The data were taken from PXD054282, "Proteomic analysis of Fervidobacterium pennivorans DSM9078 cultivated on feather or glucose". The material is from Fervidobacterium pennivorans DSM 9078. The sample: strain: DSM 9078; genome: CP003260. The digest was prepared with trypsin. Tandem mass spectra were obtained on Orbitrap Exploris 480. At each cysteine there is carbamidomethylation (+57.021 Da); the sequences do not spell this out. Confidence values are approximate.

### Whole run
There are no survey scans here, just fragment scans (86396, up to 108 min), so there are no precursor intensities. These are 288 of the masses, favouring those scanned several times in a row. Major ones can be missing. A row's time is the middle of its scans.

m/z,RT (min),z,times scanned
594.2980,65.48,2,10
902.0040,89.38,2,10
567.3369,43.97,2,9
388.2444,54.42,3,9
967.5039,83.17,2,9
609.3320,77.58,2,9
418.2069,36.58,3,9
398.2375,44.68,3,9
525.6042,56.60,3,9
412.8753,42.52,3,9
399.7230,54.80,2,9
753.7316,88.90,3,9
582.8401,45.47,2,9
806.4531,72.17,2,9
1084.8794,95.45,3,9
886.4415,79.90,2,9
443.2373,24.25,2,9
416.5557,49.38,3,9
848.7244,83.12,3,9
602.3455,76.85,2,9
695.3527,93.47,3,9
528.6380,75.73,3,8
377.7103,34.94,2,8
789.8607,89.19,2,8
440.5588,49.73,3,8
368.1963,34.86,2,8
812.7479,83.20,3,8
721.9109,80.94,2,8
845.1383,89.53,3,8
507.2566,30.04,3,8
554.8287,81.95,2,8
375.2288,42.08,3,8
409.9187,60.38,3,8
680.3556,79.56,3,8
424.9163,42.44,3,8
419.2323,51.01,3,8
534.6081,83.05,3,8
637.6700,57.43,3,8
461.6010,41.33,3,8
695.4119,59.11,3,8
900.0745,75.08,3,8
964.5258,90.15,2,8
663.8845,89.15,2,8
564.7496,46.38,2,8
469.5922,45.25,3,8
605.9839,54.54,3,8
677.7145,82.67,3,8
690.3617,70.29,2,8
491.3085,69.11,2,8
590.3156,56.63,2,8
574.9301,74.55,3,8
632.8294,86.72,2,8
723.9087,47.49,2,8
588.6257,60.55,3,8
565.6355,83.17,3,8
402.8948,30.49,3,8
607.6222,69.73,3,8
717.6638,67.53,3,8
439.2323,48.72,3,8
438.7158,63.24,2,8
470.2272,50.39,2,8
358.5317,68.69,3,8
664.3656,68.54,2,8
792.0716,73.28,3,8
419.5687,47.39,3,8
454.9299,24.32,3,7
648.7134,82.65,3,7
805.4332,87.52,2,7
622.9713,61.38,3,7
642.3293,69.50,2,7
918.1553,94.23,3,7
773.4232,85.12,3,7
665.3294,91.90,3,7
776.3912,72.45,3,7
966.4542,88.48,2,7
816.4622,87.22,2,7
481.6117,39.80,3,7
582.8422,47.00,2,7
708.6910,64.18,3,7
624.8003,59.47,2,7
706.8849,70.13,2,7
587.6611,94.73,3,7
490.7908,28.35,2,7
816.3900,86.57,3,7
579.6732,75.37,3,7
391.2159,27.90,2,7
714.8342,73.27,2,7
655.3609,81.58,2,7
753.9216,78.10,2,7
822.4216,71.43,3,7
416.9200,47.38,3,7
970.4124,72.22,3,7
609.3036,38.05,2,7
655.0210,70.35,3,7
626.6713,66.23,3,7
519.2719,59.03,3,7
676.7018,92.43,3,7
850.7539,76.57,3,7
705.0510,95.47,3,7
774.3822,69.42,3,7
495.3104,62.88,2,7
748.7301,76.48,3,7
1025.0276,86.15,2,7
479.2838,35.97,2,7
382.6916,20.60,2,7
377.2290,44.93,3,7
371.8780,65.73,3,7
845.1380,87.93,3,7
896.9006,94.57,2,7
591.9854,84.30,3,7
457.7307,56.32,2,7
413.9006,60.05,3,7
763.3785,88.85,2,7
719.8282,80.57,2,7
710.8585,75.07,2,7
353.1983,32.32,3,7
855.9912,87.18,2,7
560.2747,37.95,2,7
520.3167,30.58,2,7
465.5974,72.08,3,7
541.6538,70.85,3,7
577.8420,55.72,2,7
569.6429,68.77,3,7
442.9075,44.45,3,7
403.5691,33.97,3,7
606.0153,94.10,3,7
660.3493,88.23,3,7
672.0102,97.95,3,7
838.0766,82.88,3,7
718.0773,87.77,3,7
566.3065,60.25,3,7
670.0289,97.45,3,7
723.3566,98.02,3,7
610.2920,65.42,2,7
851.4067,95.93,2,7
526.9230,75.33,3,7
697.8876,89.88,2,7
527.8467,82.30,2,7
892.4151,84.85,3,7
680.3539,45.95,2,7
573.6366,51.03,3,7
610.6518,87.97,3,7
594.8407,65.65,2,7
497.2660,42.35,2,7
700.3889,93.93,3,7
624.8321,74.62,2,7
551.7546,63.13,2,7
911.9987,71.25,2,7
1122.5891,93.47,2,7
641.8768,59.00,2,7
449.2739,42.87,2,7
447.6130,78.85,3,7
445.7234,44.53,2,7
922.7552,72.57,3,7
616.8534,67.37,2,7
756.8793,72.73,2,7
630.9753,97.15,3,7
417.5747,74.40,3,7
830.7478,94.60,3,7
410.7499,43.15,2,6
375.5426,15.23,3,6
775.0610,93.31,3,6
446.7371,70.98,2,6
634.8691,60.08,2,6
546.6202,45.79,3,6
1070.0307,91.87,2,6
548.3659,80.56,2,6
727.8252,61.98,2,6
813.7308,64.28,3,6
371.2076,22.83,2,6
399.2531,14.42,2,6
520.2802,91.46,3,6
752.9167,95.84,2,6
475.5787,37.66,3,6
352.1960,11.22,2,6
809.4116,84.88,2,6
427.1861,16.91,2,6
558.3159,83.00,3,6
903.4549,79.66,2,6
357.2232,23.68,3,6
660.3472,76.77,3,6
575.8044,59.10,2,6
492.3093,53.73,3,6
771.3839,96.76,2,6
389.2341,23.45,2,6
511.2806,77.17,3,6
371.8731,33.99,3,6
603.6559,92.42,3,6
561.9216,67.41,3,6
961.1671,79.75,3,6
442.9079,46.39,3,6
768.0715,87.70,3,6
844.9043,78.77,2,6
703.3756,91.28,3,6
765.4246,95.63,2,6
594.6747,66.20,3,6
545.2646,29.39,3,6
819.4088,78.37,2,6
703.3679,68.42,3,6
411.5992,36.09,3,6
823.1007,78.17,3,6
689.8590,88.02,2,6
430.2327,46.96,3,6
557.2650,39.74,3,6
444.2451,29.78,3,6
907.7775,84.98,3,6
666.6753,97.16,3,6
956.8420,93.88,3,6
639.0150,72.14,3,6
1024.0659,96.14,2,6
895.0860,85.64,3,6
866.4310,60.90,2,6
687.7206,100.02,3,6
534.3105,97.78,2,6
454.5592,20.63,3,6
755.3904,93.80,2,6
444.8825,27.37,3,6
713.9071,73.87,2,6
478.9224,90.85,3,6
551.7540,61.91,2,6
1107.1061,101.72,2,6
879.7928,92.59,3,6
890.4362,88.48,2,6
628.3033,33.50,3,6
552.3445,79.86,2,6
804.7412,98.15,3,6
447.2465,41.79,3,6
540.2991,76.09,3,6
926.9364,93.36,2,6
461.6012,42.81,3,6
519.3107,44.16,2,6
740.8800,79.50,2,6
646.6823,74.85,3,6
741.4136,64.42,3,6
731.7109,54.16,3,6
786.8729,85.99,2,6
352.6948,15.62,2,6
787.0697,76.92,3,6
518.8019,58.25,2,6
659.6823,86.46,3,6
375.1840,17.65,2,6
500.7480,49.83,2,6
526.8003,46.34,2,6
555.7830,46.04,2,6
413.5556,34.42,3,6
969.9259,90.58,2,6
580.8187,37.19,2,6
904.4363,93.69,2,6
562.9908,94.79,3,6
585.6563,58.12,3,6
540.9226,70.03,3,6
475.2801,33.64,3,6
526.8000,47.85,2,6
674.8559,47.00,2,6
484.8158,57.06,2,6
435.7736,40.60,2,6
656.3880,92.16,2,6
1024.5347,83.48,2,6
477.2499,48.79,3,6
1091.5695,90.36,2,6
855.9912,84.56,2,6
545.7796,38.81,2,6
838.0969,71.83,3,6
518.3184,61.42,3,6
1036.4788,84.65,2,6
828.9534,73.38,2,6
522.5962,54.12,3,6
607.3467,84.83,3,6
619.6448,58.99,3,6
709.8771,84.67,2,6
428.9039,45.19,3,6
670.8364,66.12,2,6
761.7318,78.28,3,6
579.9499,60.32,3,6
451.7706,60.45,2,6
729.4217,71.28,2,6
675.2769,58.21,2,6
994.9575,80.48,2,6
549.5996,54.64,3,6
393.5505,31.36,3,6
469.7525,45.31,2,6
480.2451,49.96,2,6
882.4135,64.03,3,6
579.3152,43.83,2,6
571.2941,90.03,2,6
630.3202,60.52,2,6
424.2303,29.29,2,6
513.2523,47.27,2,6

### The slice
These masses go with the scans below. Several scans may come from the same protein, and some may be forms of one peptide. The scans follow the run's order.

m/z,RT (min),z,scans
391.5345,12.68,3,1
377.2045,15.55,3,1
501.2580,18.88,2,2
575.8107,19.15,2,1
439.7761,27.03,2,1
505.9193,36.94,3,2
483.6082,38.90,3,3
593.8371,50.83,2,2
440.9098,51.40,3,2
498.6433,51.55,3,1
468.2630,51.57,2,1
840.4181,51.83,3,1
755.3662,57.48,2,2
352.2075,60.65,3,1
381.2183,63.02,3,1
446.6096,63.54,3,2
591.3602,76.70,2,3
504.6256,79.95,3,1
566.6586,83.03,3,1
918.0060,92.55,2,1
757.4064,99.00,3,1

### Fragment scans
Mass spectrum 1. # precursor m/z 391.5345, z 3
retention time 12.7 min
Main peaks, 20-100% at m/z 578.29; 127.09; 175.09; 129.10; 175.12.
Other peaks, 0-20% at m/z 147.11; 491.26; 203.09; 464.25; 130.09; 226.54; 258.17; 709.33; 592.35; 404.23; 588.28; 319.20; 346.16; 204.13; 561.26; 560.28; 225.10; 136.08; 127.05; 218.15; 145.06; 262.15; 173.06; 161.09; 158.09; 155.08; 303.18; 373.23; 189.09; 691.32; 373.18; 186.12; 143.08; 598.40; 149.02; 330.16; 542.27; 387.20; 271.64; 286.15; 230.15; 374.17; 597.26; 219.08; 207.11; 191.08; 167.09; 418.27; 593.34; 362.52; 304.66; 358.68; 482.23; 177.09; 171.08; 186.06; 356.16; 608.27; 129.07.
Ions assigned:
129.10  y1-H2O
130.09  y1-NH3
147.11  y1
218.15  y2
225.10  b2
319.20  y3
362.52  y10+++
418.27  y4
482.23  b4
Call: SHKEGDTVTAK - 85%

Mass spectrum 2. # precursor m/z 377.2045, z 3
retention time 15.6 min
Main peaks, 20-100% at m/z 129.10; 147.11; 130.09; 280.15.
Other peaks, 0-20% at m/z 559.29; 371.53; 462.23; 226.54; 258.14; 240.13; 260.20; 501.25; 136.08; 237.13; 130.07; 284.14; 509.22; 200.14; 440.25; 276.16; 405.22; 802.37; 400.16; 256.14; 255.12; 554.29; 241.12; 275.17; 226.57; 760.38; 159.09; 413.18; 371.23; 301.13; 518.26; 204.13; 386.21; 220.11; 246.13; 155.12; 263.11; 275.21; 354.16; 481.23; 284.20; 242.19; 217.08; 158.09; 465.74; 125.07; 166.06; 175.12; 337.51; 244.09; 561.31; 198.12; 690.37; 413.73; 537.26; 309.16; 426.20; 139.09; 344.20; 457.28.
Ions assigned:
129.10  y1-H2O
130.09  y1-NH3
147.11  y1
159.09  imm W
200.14  b2
258.14  y2-H2O
276.16  y2
280.15  y4++
371.53  parent-NH3+++
413.18  internal PWE
440.25  b4-NH3
462.23  y3
465.74  y7++
501.25  y8++
554.29  b5-NH3
559.29  y4
802.37  y6
Call: KAKENPWEK - 99%

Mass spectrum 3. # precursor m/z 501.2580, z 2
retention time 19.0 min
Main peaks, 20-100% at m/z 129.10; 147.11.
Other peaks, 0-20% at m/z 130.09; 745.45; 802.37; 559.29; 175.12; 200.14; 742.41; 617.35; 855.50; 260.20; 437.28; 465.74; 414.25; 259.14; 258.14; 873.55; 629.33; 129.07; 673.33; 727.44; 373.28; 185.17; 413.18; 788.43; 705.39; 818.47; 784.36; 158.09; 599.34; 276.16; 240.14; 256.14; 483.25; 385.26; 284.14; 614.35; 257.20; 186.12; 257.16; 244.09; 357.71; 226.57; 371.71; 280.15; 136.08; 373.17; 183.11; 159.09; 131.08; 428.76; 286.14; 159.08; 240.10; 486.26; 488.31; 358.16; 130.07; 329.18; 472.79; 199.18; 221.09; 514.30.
Compared with scan 2, this peptide measures about 128.09 Da lighter. Recurring here: that scan's y1, y2, y4, y6 and y7++.
Ions assigned:
129.10  y1-H2O
130.09  y1-NH3
147.11  y1
159.09  imm W
183.11  b2-NH3
200.14  b2
258.14  y2-H2O
276.16  y2
329.18  b3
413.18  internal PWE
465.74  y7++
559.29  y4
673.33  y5
784.36  y6-H2O
802.37  y6
Call: AKENPWEK - 99%

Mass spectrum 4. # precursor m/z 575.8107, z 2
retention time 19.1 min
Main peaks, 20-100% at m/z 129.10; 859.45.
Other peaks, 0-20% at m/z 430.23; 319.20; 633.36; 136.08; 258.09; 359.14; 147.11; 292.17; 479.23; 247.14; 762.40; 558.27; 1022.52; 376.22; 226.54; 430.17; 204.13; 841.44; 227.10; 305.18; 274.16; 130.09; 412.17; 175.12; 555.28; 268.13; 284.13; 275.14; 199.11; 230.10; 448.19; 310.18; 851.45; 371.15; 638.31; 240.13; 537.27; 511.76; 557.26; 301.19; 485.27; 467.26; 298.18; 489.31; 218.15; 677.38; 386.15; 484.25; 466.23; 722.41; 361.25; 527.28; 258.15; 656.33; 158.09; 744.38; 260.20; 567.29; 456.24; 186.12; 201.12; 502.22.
Ions assigned:
129.10  y1-H2O
130.09  y1-NH3
136.08  imm Y
147.11  y1
186.12  y2-H2O
204.13  y2
240.13  internal GSI-H2O
258.15  internal GSI
274.16  b2-H2O
275.14  b2-NH3
284.13  internal PEG
292.17  b2
305.18  y3
376.22  y4
430.23  y9++
484.25  internal PEGSI
489.31  y5
511.76  y10++
555.28  internal PEGSIA
567.29  parent-NH3++
633.36  y7
762.40  y8
841.44  y9-H2O
859.45  y9
1022.52  y10
Call: KYPEGSIATGK - 99%

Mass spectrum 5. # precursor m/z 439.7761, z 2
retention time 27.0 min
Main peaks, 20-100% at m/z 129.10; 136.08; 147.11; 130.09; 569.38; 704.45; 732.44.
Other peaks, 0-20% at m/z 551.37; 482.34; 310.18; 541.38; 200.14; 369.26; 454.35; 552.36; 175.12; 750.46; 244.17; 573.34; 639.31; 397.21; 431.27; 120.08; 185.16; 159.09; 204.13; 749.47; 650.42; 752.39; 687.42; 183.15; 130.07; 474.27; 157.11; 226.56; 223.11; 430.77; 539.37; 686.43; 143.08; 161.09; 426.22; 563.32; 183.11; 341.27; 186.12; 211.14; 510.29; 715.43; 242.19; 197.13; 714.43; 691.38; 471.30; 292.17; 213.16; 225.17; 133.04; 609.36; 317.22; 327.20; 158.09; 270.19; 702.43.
Ions assigned:
129.10  y1-H2O
130.09  y1-NH3
136.08  imm Y
147.11  y1
185.16  internal IV-CO
213.16  internal IV
270.19  b2
292.17  y2-H2O
310.18  y2
341.27  a3
369.26  b3
397.21  y3
430.77  parent-H2O++
431.27  parent-NH3++
454.35  a4
482.34  b4
541.38  a5
551.37  b5-H2O
569.38  b5
609.36  y5
704.45  a6
714.43  b6-H2O
732.44  b6
Call: RIVLSYK - 99%

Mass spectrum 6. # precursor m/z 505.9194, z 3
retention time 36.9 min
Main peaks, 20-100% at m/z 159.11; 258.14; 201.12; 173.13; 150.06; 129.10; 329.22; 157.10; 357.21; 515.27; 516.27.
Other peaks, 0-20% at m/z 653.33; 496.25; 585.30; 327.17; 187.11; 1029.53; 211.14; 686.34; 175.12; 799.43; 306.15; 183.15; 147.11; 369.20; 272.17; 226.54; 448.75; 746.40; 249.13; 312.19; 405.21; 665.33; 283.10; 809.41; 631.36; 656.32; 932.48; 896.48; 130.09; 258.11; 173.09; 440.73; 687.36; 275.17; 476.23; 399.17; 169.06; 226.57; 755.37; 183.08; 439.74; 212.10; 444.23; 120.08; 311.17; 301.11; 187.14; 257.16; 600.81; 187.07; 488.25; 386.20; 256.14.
Ions assigned:
129.10  y1-H2O
130.09  y1-NH3
147.11  y1
159.11  a2
187.11  b2
257.16  y2-H2O
258.14  y2-NH3
275.17  y2
283.10  internal EGN-H2O
301.11  internal EGN
357.21  internal KVE
386.20  y3-H2O
399.17  internal PWD
515.27  y8++
600.81  y10++
656.32  y11-H2O++
665.33  y11++
746.40  y6
755.37  internal PWDKVE
932.48  y7
1029.53  y8
Call: SVEGNPWDKVEQK - 99%

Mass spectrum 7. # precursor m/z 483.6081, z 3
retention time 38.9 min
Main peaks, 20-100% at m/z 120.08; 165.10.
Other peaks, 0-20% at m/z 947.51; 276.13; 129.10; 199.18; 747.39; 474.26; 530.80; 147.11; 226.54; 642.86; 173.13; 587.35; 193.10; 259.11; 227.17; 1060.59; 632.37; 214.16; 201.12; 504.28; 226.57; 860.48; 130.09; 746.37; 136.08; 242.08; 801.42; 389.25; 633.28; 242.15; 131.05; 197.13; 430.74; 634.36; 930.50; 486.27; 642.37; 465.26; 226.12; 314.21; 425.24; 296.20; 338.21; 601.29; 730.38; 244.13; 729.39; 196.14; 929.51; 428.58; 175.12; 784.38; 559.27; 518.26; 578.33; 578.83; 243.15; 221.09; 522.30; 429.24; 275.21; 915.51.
Ions assigned:
120.08  imm F
129.10  y1-H2O
130.09  y1-NH3
147.11  y1
173.13  internal LS-CO
199.18  internal IL-CO
201.12  internal LS
214.16  internal QI-CO
227.17  internal IL
242.15  internal QI
243.15  internal NK
244.13  y4-NH3++
259.11  b2-NH3
275.21  y2
276.13  b2
296.20  internal ILS-H2O
314.21  internal ILS
389.25  y3
430.74  y7++
465.26  y8-H2O++
474.26  y8++
486.27  y4-H2O
504.28  y4
530.80  y9++
578.33  y10-H2O++
578.83  y10-NH3++
587.35  y10++
632.37  y5
642.37  y11-H2O++
729.39  y6-H2O
730.38  y6-NH3
747.39  y6
860.48  y7
929.51  y8-H2O
930.50  y8-NH3
947.51  y8
1060.59  y9
Call: FQILSIDKDNKK - 50% or FQIISIDKDNKK - 50%
Leucine and isoleucine cannot be told apart here.

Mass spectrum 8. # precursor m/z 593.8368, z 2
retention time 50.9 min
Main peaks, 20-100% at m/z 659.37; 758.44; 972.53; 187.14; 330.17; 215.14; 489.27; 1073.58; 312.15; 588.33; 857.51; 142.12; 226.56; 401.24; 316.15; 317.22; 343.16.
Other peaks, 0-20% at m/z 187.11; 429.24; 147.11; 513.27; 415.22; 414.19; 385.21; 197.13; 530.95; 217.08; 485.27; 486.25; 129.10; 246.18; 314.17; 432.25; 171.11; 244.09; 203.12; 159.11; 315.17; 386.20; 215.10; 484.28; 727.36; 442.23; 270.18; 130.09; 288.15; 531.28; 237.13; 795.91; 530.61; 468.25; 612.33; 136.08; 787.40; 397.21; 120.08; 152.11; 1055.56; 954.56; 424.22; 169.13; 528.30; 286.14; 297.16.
Ions assigned:
129.10  y1-H2O
130.09  y1-NH3
147.11  y1
171.11  internal VA
187.11  internal DV-CO
187.14  a2
197.13  b2-H2O
215.10  internal DV
215.14  b2
217.08  internal TD
244.09  internal GDA
246.18  y2
270.18  internal VVA
286.14  internal DAV
312.15  b3-H2O
314.17  internal DVV
316.15  internal TDV
317.22  y3
330.17  b3
343.16  internal AVGD
385.21  internal DVVA
401.24  a4
415.22  y4-NH3
429.24  b4
432.25  y4
489.27  y5
528.30  b5
588.33  y6
659.37  y7
758.44  y8
857.51  y9
972.53  y10
1055.56  y11-H2O
1073.58  y11
Call: ITDVVAVGDAVK - 99%

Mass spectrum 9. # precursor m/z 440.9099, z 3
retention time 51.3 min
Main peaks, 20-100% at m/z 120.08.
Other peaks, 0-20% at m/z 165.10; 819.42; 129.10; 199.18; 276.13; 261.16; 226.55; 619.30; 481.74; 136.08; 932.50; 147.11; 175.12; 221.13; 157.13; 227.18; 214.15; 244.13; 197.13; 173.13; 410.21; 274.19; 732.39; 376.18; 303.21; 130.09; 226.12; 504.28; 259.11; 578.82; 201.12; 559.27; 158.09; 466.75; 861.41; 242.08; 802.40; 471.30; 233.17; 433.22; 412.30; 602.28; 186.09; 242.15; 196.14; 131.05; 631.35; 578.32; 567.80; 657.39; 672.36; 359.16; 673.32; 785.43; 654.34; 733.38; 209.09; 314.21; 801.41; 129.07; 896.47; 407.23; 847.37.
Ions assigned:
120.08  imm F
129.10  y1-H2O
130.09  y1-NH3
147.11  y1
173.13  internal LS-CO
199.18  internal IL-CO
201.12  internal LS
214.15  internal QI-CO
227.18  internal IL
242.15  internal QI
244.13  y2-NH3
259.11  b2-NH3
261.16  y2
276.13  b2
314.21  internal ILS
359.16  y3-NH3
376.18  y3
410.21  y7++
466.75  y8++
504.28  y4
578.32  y10-H2O++
578.82  y10-NH3++
602.28  y5-NH3
619.30  y5
732.39  y6
801.41  y7-H2O
802.40  y7-NH3
819.42  y7
932.50  y8
Call: FQILSIDKDNK - 50% or FQIISIDKDNK - 50%
Leucine and isoleucine cannot be told apart here.

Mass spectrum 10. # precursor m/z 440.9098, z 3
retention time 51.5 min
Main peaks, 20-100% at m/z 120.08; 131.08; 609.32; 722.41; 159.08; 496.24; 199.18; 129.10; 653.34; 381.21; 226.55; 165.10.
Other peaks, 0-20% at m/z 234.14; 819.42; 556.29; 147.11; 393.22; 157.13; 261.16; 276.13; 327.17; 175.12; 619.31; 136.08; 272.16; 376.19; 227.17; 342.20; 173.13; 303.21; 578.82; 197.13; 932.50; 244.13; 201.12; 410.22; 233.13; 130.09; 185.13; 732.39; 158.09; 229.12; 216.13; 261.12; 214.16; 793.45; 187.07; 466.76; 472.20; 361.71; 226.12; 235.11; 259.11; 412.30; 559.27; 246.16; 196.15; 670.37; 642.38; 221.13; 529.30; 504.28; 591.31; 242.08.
Ions assigned:
120.08  imm F
129.10  y1-H2O
130.09  y1-NH3
131.08  y2++
147.11  y1
244.13  y2-NH3
259.11  b2-NH3
261.16  y2
276.13  b2
376.19  y3
410.22  y7++
466.76  y8++
504.28  y4
578.82  y10-NH3++
619.31  y5
732.39  y6
819.42  y7
932.50  y8
Call: FQILSIDKDNK - 50% or FQIISIDKDNK - 50%
Leucine and isoleucine cannot be told apart here.
Probable co-eluting peptide: SAIIDFSK [z=2] - b2 159.08, y2 234.14, b3 272.16, y3 381.21, y4 496.24, y5 609.32, y6 722.41, y7 793.45

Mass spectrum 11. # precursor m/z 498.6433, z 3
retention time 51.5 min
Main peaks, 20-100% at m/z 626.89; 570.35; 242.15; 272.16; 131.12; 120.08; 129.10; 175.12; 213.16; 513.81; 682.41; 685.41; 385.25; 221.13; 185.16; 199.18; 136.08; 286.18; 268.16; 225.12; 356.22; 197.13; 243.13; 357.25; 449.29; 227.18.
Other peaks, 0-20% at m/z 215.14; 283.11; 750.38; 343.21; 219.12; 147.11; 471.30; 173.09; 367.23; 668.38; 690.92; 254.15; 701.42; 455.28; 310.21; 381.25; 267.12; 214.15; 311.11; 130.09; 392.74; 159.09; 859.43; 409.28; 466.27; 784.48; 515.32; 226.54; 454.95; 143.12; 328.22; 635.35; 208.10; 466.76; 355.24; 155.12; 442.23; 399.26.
Ions assigned:
175.12  y1
214.15  a2
225.12  b2-NH3
242.15  b2
310.21  internal IVP
343.21  y5++
355.24  b3
356.22  internal ILE
392.74  y6++
449.29  y7++
455.28  internal LEIV
513.81  y8++
570.35  y9++
626.89  y10++
668.38  y5-NH3
682.41  y11-NH3++
685.41  y5
690.92  y11++
784.48  y6
Call: LQILEIVPEKRR - 99%

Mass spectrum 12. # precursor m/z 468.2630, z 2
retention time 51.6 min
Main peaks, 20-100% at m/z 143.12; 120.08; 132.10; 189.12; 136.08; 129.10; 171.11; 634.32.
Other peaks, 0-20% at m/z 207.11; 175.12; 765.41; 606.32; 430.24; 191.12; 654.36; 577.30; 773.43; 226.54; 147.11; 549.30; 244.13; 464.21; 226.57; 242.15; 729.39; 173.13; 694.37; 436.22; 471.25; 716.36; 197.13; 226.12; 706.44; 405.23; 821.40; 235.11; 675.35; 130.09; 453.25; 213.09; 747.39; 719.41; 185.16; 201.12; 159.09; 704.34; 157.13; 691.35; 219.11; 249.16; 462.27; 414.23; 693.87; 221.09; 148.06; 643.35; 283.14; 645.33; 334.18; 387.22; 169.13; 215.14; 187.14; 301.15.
Ions assigned:
132.10  y1
136.08  imm Y
143.12  a2
171.11  b2
189.12  y2
221.09  internal GY
244.13  internal DK
301.15  internal DKG
334.18  internal GYI
414.23  b4
453.25  b5-H2O
462.27  internal KGYI
464.21  internal DKGY
471.25  b5
606.32  a6
634.32  b6
729.39  b7-H2O
765.41  y7
Call: AVDKGYIGL - 99%

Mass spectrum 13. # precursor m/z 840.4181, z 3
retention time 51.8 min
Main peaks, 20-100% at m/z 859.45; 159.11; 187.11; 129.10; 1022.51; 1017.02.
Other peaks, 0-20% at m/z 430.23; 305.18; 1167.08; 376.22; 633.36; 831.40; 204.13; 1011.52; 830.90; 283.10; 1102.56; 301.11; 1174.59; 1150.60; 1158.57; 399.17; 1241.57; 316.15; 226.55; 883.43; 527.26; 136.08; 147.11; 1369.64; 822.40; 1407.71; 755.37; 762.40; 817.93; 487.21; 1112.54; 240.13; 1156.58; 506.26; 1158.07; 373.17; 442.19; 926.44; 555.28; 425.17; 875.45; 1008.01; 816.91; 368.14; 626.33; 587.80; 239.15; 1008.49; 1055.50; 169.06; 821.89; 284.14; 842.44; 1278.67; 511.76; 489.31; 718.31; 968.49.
Compared with scan 6, this peptide measures about 1003.50 Da heavier. The peaks in common include scan 6's b2 and y1. Moved by the same mass, divided by the ion's charge: that scan's y2 to 1278.67 (y12 here), y8++ to 1017.02 (y18++ here), y10++ to 1102.56 (y20++ here), y11++ to 1167.08 (y21++ here).
Ions assigned:
129.10  y1-H2O
136.08  imm Y
147.11  y1
159.11  a2
187.11  b2
204.13  y2
283.10  internal EGN-H2O
301.11  internal EGN
305.18  y3
316.15  b3
373.17  b4
376.22  y4
399.17  internal PWD
430.23  y9++
487.21  b5
489.31  y5
511.76  y10++
527.26  internal PWDK
555.28  internal PEGSIA
626.33  internal PWDKV
633.36  y7
755.37  internal PWDKVE
762.40  y8
817.93  y15++
821.89  b14-H2O++
830.90  b14++
831.40  b14++ 13C
859.45  y9
875.45  y16++
968.49  y17++
1008.01  y18-H2O++
1008.49  y18-NH3++
1017.02  y18++
1022.51  y10
1102.56  y20++
1112.54  b10
1150.60  y11
1158.07  y21-H2O++
1158.57  b21++
1167.08  y21++
1241.57  b11
1278.67  y12
1369.64  b12
1407.71  y13
Call: SVEGNPWDKVEQKYPEGSIATGK - 99%

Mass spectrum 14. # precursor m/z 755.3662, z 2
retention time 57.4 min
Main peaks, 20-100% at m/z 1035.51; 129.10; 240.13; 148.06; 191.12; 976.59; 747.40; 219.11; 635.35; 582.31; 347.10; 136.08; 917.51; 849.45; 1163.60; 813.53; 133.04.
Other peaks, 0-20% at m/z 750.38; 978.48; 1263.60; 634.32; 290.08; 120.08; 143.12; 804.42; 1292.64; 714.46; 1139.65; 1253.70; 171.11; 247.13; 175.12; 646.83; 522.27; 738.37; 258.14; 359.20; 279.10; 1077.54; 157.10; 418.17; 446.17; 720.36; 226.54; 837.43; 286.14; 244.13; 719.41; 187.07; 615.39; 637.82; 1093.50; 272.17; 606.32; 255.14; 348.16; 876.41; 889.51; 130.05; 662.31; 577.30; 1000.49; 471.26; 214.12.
Relative to scan 12, the neutral mass is about 574.21 Da heavier. Shared peaks include that scan's b2, b5 and b6.
Ions assigned:
130.05  y1-H2O
133.04  imm C(cam)
136.08  imm Y
143.12  a2
148.06  y1
171.11  b2
247.13  y2
258.14  a3
286.14  b3
347.10  internal CEG
446.17  internal CEGV
471.26  b5
606.32  a6
634.32  b6
719.41  a7
747.40  b7
804.42  b8
876.41  y8
889.51  a9
917.51  b9
1077.54  b10
1263.60  b12
Call: AVDKGYIGLCEGVE - 99%

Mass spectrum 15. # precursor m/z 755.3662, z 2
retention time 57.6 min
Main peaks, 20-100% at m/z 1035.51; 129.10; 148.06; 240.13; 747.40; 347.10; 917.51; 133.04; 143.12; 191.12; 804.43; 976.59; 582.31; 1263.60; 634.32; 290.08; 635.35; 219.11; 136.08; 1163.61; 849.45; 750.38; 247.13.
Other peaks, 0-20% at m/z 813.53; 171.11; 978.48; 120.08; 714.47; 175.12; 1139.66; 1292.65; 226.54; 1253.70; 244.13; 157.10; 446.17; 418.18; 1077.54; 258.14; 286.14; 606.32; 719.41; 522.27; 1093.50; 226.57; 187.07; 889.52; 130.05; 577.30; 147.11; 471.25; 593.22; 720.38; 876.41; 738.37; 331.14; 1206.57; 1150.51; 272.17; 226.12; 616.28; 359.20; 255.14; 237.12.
Same precursor as scan 14 and at about the same time. Recurring here: that scan's b7, b8, b9, b10, b12, y1, y2 and y8.
Ions assigned:
130.05  y1-H2O
133.04  imm C(cam)
136.08  imm Y
143.12  a2
148.06  y1
171.11  b2
247.13  y2
258.14  a3
286.14  b3
331.14  internal GLC
347.10  internal CEG
446.17  internal CEGV
471.25  b5
593.22  y5
606.32  a6
634.32  b6
719.41  a7
747.40  b7
804.43  b8
876.41  y8
889.52  a9
917.51  b9
1077.54  b10
1206.57  b11
1263.60  b12
Call: AVDKGYIGLCEGVE - 99%

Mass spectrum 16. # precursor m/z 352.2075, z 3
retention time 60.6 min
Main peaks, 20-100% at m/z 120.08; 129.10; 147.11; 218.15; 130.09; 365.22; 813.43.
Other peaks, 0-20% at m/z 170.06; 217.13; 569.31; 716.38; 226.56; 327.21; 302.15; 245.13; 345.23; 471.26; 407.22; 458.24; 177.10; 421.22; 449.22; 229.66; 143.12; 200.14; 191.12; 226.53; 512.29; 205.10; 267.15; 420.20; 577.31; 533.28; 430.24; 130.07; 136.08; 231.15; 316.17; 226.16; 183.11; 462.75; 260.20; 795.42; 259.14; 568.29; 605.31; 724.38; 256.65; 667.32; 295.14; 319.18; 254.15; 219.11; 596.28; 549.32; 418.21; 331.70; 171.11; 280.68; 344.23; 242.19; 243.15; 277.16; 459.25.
Ions assigned:
120.08  imm F
129.10  y1-H2O
130.09  y1-NH3
147.11  y1
177.10  internal FG-CO
183.11  y3++
191.12  internal FA-CO
200.14  y2-H2O
205.10  internal FG
217.13  internal PF-CO
218.15  y2
219.11  internal FA
226.16  internal KP
242.19  b2
245.13  internal PF
256.65  y4++
267.15  internal FF-CO
295.14  internal FF
302.15  internal PFG
365.22  y3
407.22  y7++
430.24  internal KPFG
449.22  internal PFGF
462.75  y8-NH3++
471.26  y8++
512.29  y4
569.31  y5
596.28  internal PFGFF
667.32  internal PFGFFA
716.38  y6
813.43  y7
Call: IKPFGFFAK - 99%

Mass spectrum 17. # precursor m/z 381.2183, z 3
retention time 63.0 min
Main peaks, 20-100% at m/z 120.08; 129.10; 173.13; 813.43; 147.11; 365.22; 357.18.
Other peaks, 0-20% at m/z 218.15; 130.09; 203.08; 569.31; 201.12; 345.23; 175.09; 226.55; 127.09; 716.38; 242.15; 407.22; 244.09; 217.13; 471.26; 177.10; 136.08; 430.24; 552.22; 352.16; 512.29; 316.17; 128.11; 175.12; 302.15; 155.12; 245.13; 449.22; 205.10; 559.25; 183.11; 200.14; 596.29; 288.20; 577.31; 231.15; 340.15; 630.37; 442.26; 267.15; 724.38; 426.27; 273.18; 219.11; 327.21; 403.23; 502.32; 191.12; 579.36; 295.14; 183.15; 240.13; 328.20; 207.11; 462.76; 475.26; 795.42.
Compared with scan 16, this peptide measures about 87.03 Da heavier. The peaks in common include that scan's y3, y3++, y4, y5, y6, y7, y7++ and y8++.
Ions assigned:
120.08  imm F
129.10  y1-H2O
130.09  y1-NH3
147.11  y1
173.13  a2
177.10  internal FG-CO
183.11  y3++
191.12  internal FA-CO
200.14  y2-H2O
201.12  b2
205.10  internal FG
217.13  internal PF-CO
218.15  y2
219.11  internal FA
245.13  internal PF
267.15  internal FF-CO
295.14  internal FF
302.15  internal PFG
352.16  internal FGF
365.22  y3
407.22  y7++
426.27  b4
430.24  internal KPFG
449.22  internal PFGF
462.76  b8++
471.26  y8++
512.29  y4
569.31  y5
596.29  internal PFGFF
630.37  b6
716.38  y6
813.43  y7
Call: SIKPFGFFAK - 99%

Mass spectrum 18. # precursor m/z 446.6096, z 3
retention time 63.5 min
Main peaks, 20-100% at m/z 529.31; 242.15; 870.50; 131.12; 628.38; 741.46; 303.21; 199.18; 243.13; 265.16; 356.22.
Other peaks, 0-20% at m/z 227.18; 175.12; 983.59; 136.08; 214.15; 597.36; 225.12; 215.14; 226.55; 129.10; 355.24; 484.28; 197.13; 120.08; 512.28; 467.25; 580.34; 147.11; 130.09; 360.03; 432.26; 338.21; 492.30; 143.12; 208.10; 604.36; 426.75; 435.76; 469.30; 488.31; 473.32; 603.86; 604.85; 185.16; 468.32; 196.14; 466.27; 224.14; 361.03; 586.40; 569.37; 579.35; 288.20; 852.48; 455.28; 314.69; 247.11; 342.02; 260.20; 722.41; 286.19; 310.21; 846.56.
Relative to scan 11, this peptide measures about 156.10 Da lighter. The peaks in common include that scan's b2, b3 and y1. Shifted by that mass, divided by the ion's charge: that scan's y5 to 529.31 (y4 here), y5++ to 265.16 (y4++ here), y6 to 628.38 (y5 here), y6++ to 314.69 (y5++ here), y8++ to 435.76 (y7++ here).
Ions assigned:
175.12  y1
197.13  internal VP
199.18  internal IL-CO
214.15  a2
215.14  internal LE-CO
224.14  b2-H2O
225.12  b2-NH3
227.18  internal IL
242.15  b2
243.13  internal LE
265.16  y4++
286.19  y2-NH3
303.21  y2
310.21  internal IVP
314.69  y5++
338.21  b3-NH3
355.24  b3
356.22  internal ILE
426.75  y7-H2O++
432.26  y3
435.76  y7++
455.28  internal LEIV
468.32  b4
469.30  internal ILEI
484.28  internal QILE
492.30  y8++
512.28  y4-NH3
529.31  y4
569.37  a5
579.35  b5-H2O
580.34  b5-NH3
597.36  b5
603.86  y10-H2O++
604.36  y10-NH3++
628.38  y5
741.46  y6
852.48  y7-H2O
870.50  y7
983.59  y8
Call: LQILEIVPEKR - 99%

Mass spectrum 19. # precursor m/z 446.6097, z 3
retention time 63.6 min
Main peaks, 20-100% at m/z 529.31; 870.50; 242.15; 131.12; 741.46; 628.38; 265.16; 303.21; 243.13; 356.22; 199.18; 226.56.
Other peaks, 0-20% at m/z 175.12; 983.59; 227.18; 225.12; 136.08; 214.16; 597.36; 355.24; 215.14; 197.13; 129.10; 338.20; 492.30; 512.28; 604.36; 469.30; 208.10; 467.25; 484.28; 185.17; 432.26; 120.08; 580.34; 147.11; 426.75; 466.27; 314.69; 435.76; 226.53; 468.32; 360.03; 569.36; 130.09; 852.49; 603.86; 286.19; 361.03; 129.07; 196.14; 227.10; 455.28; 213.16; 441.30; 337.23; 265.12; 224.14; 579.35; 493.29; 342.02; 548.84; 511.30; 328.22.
The same precursor as scan 18 and at about the same time. Recurring here: scan 18's y4++, y5, y5++, y6, y7, y7++, y8 and y8++.
Ions assigned:
175.12  y1
185.17  internal IV-CO
197.13  internal VP
199.18  internal IL-CO
213.16  internal IV
214.16  a2
215.14  internal LE-CO
224.14  b2-H2O
225.12  b2-NH3
227.10  internal PE
227.18  internal IL
242.15  b2
243.13  internal LE
265.16  y4++
286.19  y2-NH3
303.21  y2
314.69  y5++
338.20  b3-NH3
355.24  b3
356.22  internal ILE
426.75  y7-H2O++
432.26  y3
435.76  y7++
468.32  b4
469.30  internal ILEI
484.28  internal QILE
492.30  y8++
511.30  y4-H2O
512.28  y4-NH3
529.31  y4
548.84  y9++
569.36  a5
579.35  b5-H2O
580.34  b5-NH3
597.36  b5
603.86  y10-H2O++
604.36  y10-NH3++
628.38  y5
741.46  y6
852.49  y7-H2O
870.50  y7
983.59  y8
Call: LQILEIVPEKR - 99%

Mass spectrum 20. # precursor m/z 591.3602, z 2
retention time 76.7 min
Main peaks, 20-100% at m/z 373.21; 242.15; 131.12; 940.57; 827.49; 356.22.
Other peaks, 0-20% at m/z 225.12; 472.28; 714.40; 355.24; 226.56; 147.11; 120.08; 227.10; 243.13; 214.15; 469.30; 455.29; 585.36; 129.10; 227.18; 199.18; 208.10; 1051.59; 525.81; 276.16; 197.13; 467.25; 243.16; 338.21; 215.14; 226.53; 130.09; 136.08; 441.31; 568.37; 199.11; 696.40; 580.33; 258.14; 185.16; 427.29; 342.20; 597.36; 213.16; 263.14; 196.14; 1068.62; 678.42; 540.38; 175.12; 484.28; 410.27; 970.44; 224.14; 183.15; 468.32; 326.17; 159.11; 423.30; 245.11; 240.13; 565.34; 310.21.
Against scan 18, this peptide measures about 156.10 Da lighter. Recurring here: scan 18's b2, b3 and b5. Moved by the same mass: scan 18's y2 to 147.11 (y1 here), y3 to 276.16 (y2 here), y4 to 373.21 (y3 here), y5 to 472.28 (y4 here), y6 to 585.36 (y5 here).
Ions assigned:
129.10  y1-H2O
130.09  y1-NH3
147.11  y1
185.16  internal IV-CO
197.13  internal VP
199.11  internal PE-CO
199.18  internal IL-CO
213.16  internal IV
214.15  a2
224.14  b2-H2O
225.12  b2-NH3
227.10  internal PE
227.18  internal IL
242.15  b2
258.14  y2-H2O
276.16  y2
310.21  internal IVP
326.17  internal VPE
338.21  b3-NH3
342.20  internal EIV
355.24  b3
356.22  internal ILE
373.21  y3
455.29  internal LEIV
469.30  internal ILEI
472.28  y4
484.28  internal QILE
525.81  y9-H2O++
580.33  b5-NH3
585.36  y5
597.36  b5
696.40  y6-H2O
714.40  y6
827.49  y7
940.57  y8
1068.62  y9
Call: LQILEIVPEK - 99%

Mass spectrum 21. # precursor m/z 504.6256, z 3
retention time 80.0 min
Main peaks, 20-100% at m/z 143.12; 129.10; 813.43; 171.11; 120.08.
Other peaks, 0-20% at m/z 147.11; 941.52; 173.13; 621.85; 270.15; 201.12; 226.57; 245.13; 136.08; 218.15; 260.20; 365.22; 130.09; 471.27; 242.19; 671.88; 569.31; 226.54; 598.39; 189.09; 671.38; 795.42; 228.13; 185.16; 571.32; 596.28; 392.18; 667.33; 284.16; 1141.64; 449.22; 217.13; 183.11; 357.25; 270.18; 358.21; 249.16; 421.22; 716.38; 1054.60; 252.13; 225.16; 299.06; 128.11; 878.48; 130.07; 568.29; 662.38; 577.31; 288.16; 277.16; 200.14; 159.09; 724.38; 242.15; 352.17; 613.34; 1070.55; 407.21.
Relative to scan 17, the neutral mass is about 370.22 Da heavier. The peaks in common include scan 17's y2, y3, y3++, y5, y6, y7, y7++ and y8++.
Ions assigned:
120.08  imm F
129.10  y1-H2O
130.09  y1-NH3
143.12  a2
147.11  y1
171.11  b2
183.11  y3++
189.09  internal TS
200.14  y2-H2O
201.12  y2-NH3
217.13  internal PF-CO
218.15  y2
242.19  a3
245.13  internal PF
270.15  internal VTS-H2O
270.18  b3
288.16  internal VTS
352.17  internal FGF
365.22  y3
407.21  y7++
449.22  internal PFGF
471.27  y8++
569.31  y5
571.32  y10++
596.28  internal PFGFF
613.34  y11-NH3++
621.85  y11++
662.38  y12-H2O++
667.33  internal PFGFFA
671.38  y12++
671.88  y12++ 13C
716.38  y6
813.43  y7
941.52  y8
1054.60  y9
1141.64  y10
Call: GIVTSIKPFGFFAK - 99%

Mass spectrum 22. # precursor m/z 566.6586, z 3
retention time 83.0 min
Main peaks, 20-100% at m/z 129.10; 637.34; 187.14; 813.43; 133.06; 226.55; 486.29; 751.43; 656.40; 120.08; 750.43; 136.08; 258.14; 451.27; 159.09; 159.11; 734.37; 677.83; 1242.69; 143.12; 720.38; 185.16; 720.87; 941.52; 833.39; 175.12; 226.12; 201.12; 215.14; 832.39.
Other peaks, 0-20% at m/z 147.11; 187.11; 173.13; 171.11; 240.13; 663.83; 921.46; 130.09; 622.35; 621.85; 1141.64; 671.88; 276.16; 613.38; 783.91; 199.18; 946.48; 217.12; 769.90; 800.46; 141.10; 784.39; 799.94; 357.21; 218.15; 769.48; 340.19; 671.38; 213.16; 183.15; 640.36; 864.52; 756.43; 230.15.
Relative to scan 21, this peptide measures about 186.10 Da heavier. Shared peaks include that scan's y1, y2, y7, y8, y10, y11++ and y12++. Moved by the same mass: scan 21's b2 to 357.21 (b4 here).
Ions assigned:
120.08  imm F
129.10  y1-H2O
130.09  y1-NH3
147.11  y1
159.11  a2
187.11  b2
201.12  y2-NH3
218.15  y2
226.12  b3-H2O
240.13  internal SGI-H2O
258.14  internal SGI
357.21  b4
621.85  y11++
622.35  y11++ 13C
671.38  y12++
671.88  y12++ 13C
756.43  y14++
799.94  y15++
813.43  y7
941.52  y8
1141.64  y10
1242.69  y11
Call: VSGIVTSIKPFGFFAK - 99%

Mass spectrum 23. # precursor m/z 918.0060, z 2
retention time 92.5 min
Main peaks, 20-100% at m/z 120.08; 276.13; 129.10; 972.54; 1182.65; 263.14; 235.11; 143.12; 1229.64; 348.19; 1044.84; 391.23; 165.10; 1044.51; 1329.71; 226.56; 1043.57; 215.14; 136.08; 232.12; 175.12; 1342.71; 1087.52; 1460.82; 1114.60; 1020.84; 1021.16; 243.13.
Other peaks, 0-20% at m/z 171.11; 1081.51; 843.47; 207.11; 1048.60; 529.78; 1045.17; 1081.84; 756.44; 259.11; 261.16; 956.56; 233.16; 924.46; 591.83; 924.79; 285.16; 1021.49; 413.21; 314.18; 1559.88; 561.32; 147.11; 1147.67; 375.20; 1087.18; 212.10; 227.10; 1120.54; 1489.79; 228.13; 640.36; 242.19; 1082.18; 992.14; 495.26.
Ions assigned:
120.08  imm F
259.11  b2-NH3
263.14  y2
276.13  b2
285.16  internal QVG
375.20  b3
391.23  y3
413.21  internal QVGQ
1048.60  y10
1147.67  y11
1460.82  y14
1559.88  y15
Call: FQVGQQVSGIVTSIKPF - 80%

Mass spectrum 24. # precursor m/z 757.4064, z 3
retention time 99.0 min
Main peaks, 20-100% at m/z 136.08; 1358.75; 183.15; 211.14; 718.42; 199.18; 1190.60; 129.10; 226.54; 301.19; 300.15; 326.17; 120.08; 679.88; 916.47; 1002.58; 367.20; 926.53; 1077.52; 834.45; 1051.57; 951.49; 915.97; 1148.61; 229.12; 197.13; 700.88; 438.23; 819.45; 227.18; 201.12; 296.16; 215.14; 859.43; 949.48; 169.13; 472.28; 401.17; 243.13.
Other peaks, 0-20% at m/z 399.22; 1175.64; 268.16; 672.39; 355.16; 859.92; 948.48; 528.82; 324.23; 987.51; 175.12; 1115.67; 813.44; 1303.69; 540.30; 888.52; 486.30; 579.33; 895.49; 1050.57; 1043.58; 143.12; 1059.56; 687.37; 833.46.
Ions assigned:
120.08  imm F
129.10  y1-H2O
201.12  a2
229.12  b2
300.15  internal GIE
301.19  y3
399.22  internal EGLV
401.17  b4
486.30  y5
540.30  internal PISEI
672.39  y6
679.88  y12++
687.37  internal PISEIF
819.45  y7
926.53  y17-H2O++
1148.61  y10
1358.75  y12
Call: IDDGIEGLVPISEIFWGKPGK - 90%

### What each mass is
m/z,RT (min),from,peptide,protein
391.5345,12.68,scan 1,SHKEGDTVTAK,(E)-4-hydroxy-3-methyl-but-2-enyl pyrophosphate reductase (H9UEJ1)
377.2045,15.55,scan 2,KAKENPWEK,(E)-4-hydroxy-3-methyl-but-2-enyl pyrophosphate reductase (H9UEJ1)
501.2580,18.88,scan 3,AKENPWEK,(E)-4-hydroxy-3-methyl-but-2-enyl pyrophosphate reductase (H9UEJ1)
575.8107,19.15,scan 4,KYPEGSIATGK,(E)-4-hydroxy-3-methyl-but-2-enyl pyrophosphate reductase (H9UEJ1)
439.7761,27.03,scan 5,RIVLSYK,(E)-4-hydroxy-3-methyl-but-2-enyl pyrophosphate reductase (H9UEJ1)
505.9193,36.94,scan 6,SVEGNPWDKVEQK,(E)-4-hydroxy-3-methyl-but-2-enyl pyrophosphate reductase (H9UEJ1)
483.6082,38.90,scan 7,FQILSIDKDNKK (I or L uncertain),(E)-4-hydroxy-3-methyl-but-2-enyl pyrophosphate reductase (H9UEJ1)
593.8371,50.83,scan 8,ITDVVAVGDAVK,(E)-4-hydroxy-3-methyl-but-2-enyl pyrophosphate reductase (H9UEJ1)
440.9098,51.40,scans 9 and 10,FQILSIDKDNK (I or L uncertain),(E)-4-hydroxy-3-methyl-but-2-enyl pyrophosphate reductase (H9UEJ1)
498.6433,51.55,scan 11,LQILEIVPEKRR,(E)-4-hydroxy-3-methyl-but-2-enyl pyrophosphate reductase (H9UEJ1)
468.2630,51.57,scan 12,AVDKGYIGL,(E)-4-hydroxy-3-methyl-but-2-enyl pyrophosphate reductase (H9UEJ1)
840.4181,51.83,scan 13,SVEGNPWDKVEQKYPEGSIATGK,(E)-4-hydroxy-3-methyl-but-2-enyl pyrophosphate reductase (H9UEJ1)
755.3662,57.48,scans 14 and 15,AVDKGYIGLCEGVE,(E)-4-hydroxy-3-methyl-but-2-enyl pyrophosphate reductase (H9UEJ1)
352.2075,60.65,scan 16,IKPFGFFAK,(E)-4-hydroxy-3-methyl-but-2-enyl pyrophosphate reductase (H9UEJ1)
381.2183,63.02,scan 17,SIKPFGFFAK,(E)-4-hydroxy-3-methyl-but-2-enyl pyrophosphate reductase (H9UEJ1)
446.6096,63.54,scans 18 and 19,LQILEIVPEKR,(E)-4-hydroxy-3-methyl-but-2-enyl pyrophosphate reductase (H9UEJ1)
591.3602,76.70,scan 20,LQILEIVPEK,(E)-4-hydroxy-3-methyl-but-2-enyl pyrophosphate reductase (H9UEJ1)
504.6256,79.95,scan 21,GIVTSIKPFGFFAK,(E)-4-hydroxy-3-methyl-but-2-enyl pyrophosphate reductase (H9UEJ1)
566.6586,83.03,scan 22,VSGIVTSIKPFGFFAK,(E)-4-hydroxy-3-methyl-but-2-enyl pyrophosphate reductase (H9UEJ1)
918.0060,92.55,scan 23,FQVGQQVSGIVTSIKPF (uncertain),"(E)-4-hydroxy-3-methyl-but-2-enyl pyrophosphate reductase (H9UEJ1), if the peptide is right"
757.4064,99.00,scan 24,IDDGIEGLVPISEIFWGKPGK,(E)-4-hydroxy-3-methyl-but-2-enyl pyrophosphate reductase (H9UEJ1)

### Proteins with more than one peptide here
- Scans 1, 2, 3, 4, 5, 6, 7, 8, 9, 10, 11, 12, 13, 14, 15, 16, 17, 18, 19, 20, 21, 22 and 24: 20 peptides of (E)-4-hydroxy-3-methyl-but-2-enyl pyrophosphate reductase (Ferpe_1885, H9UEJ1). These scans cover residues 590-679, 725-736, 743-751, 755-765 and 769-782 of its 865 residues. Scan 23 may belong here too.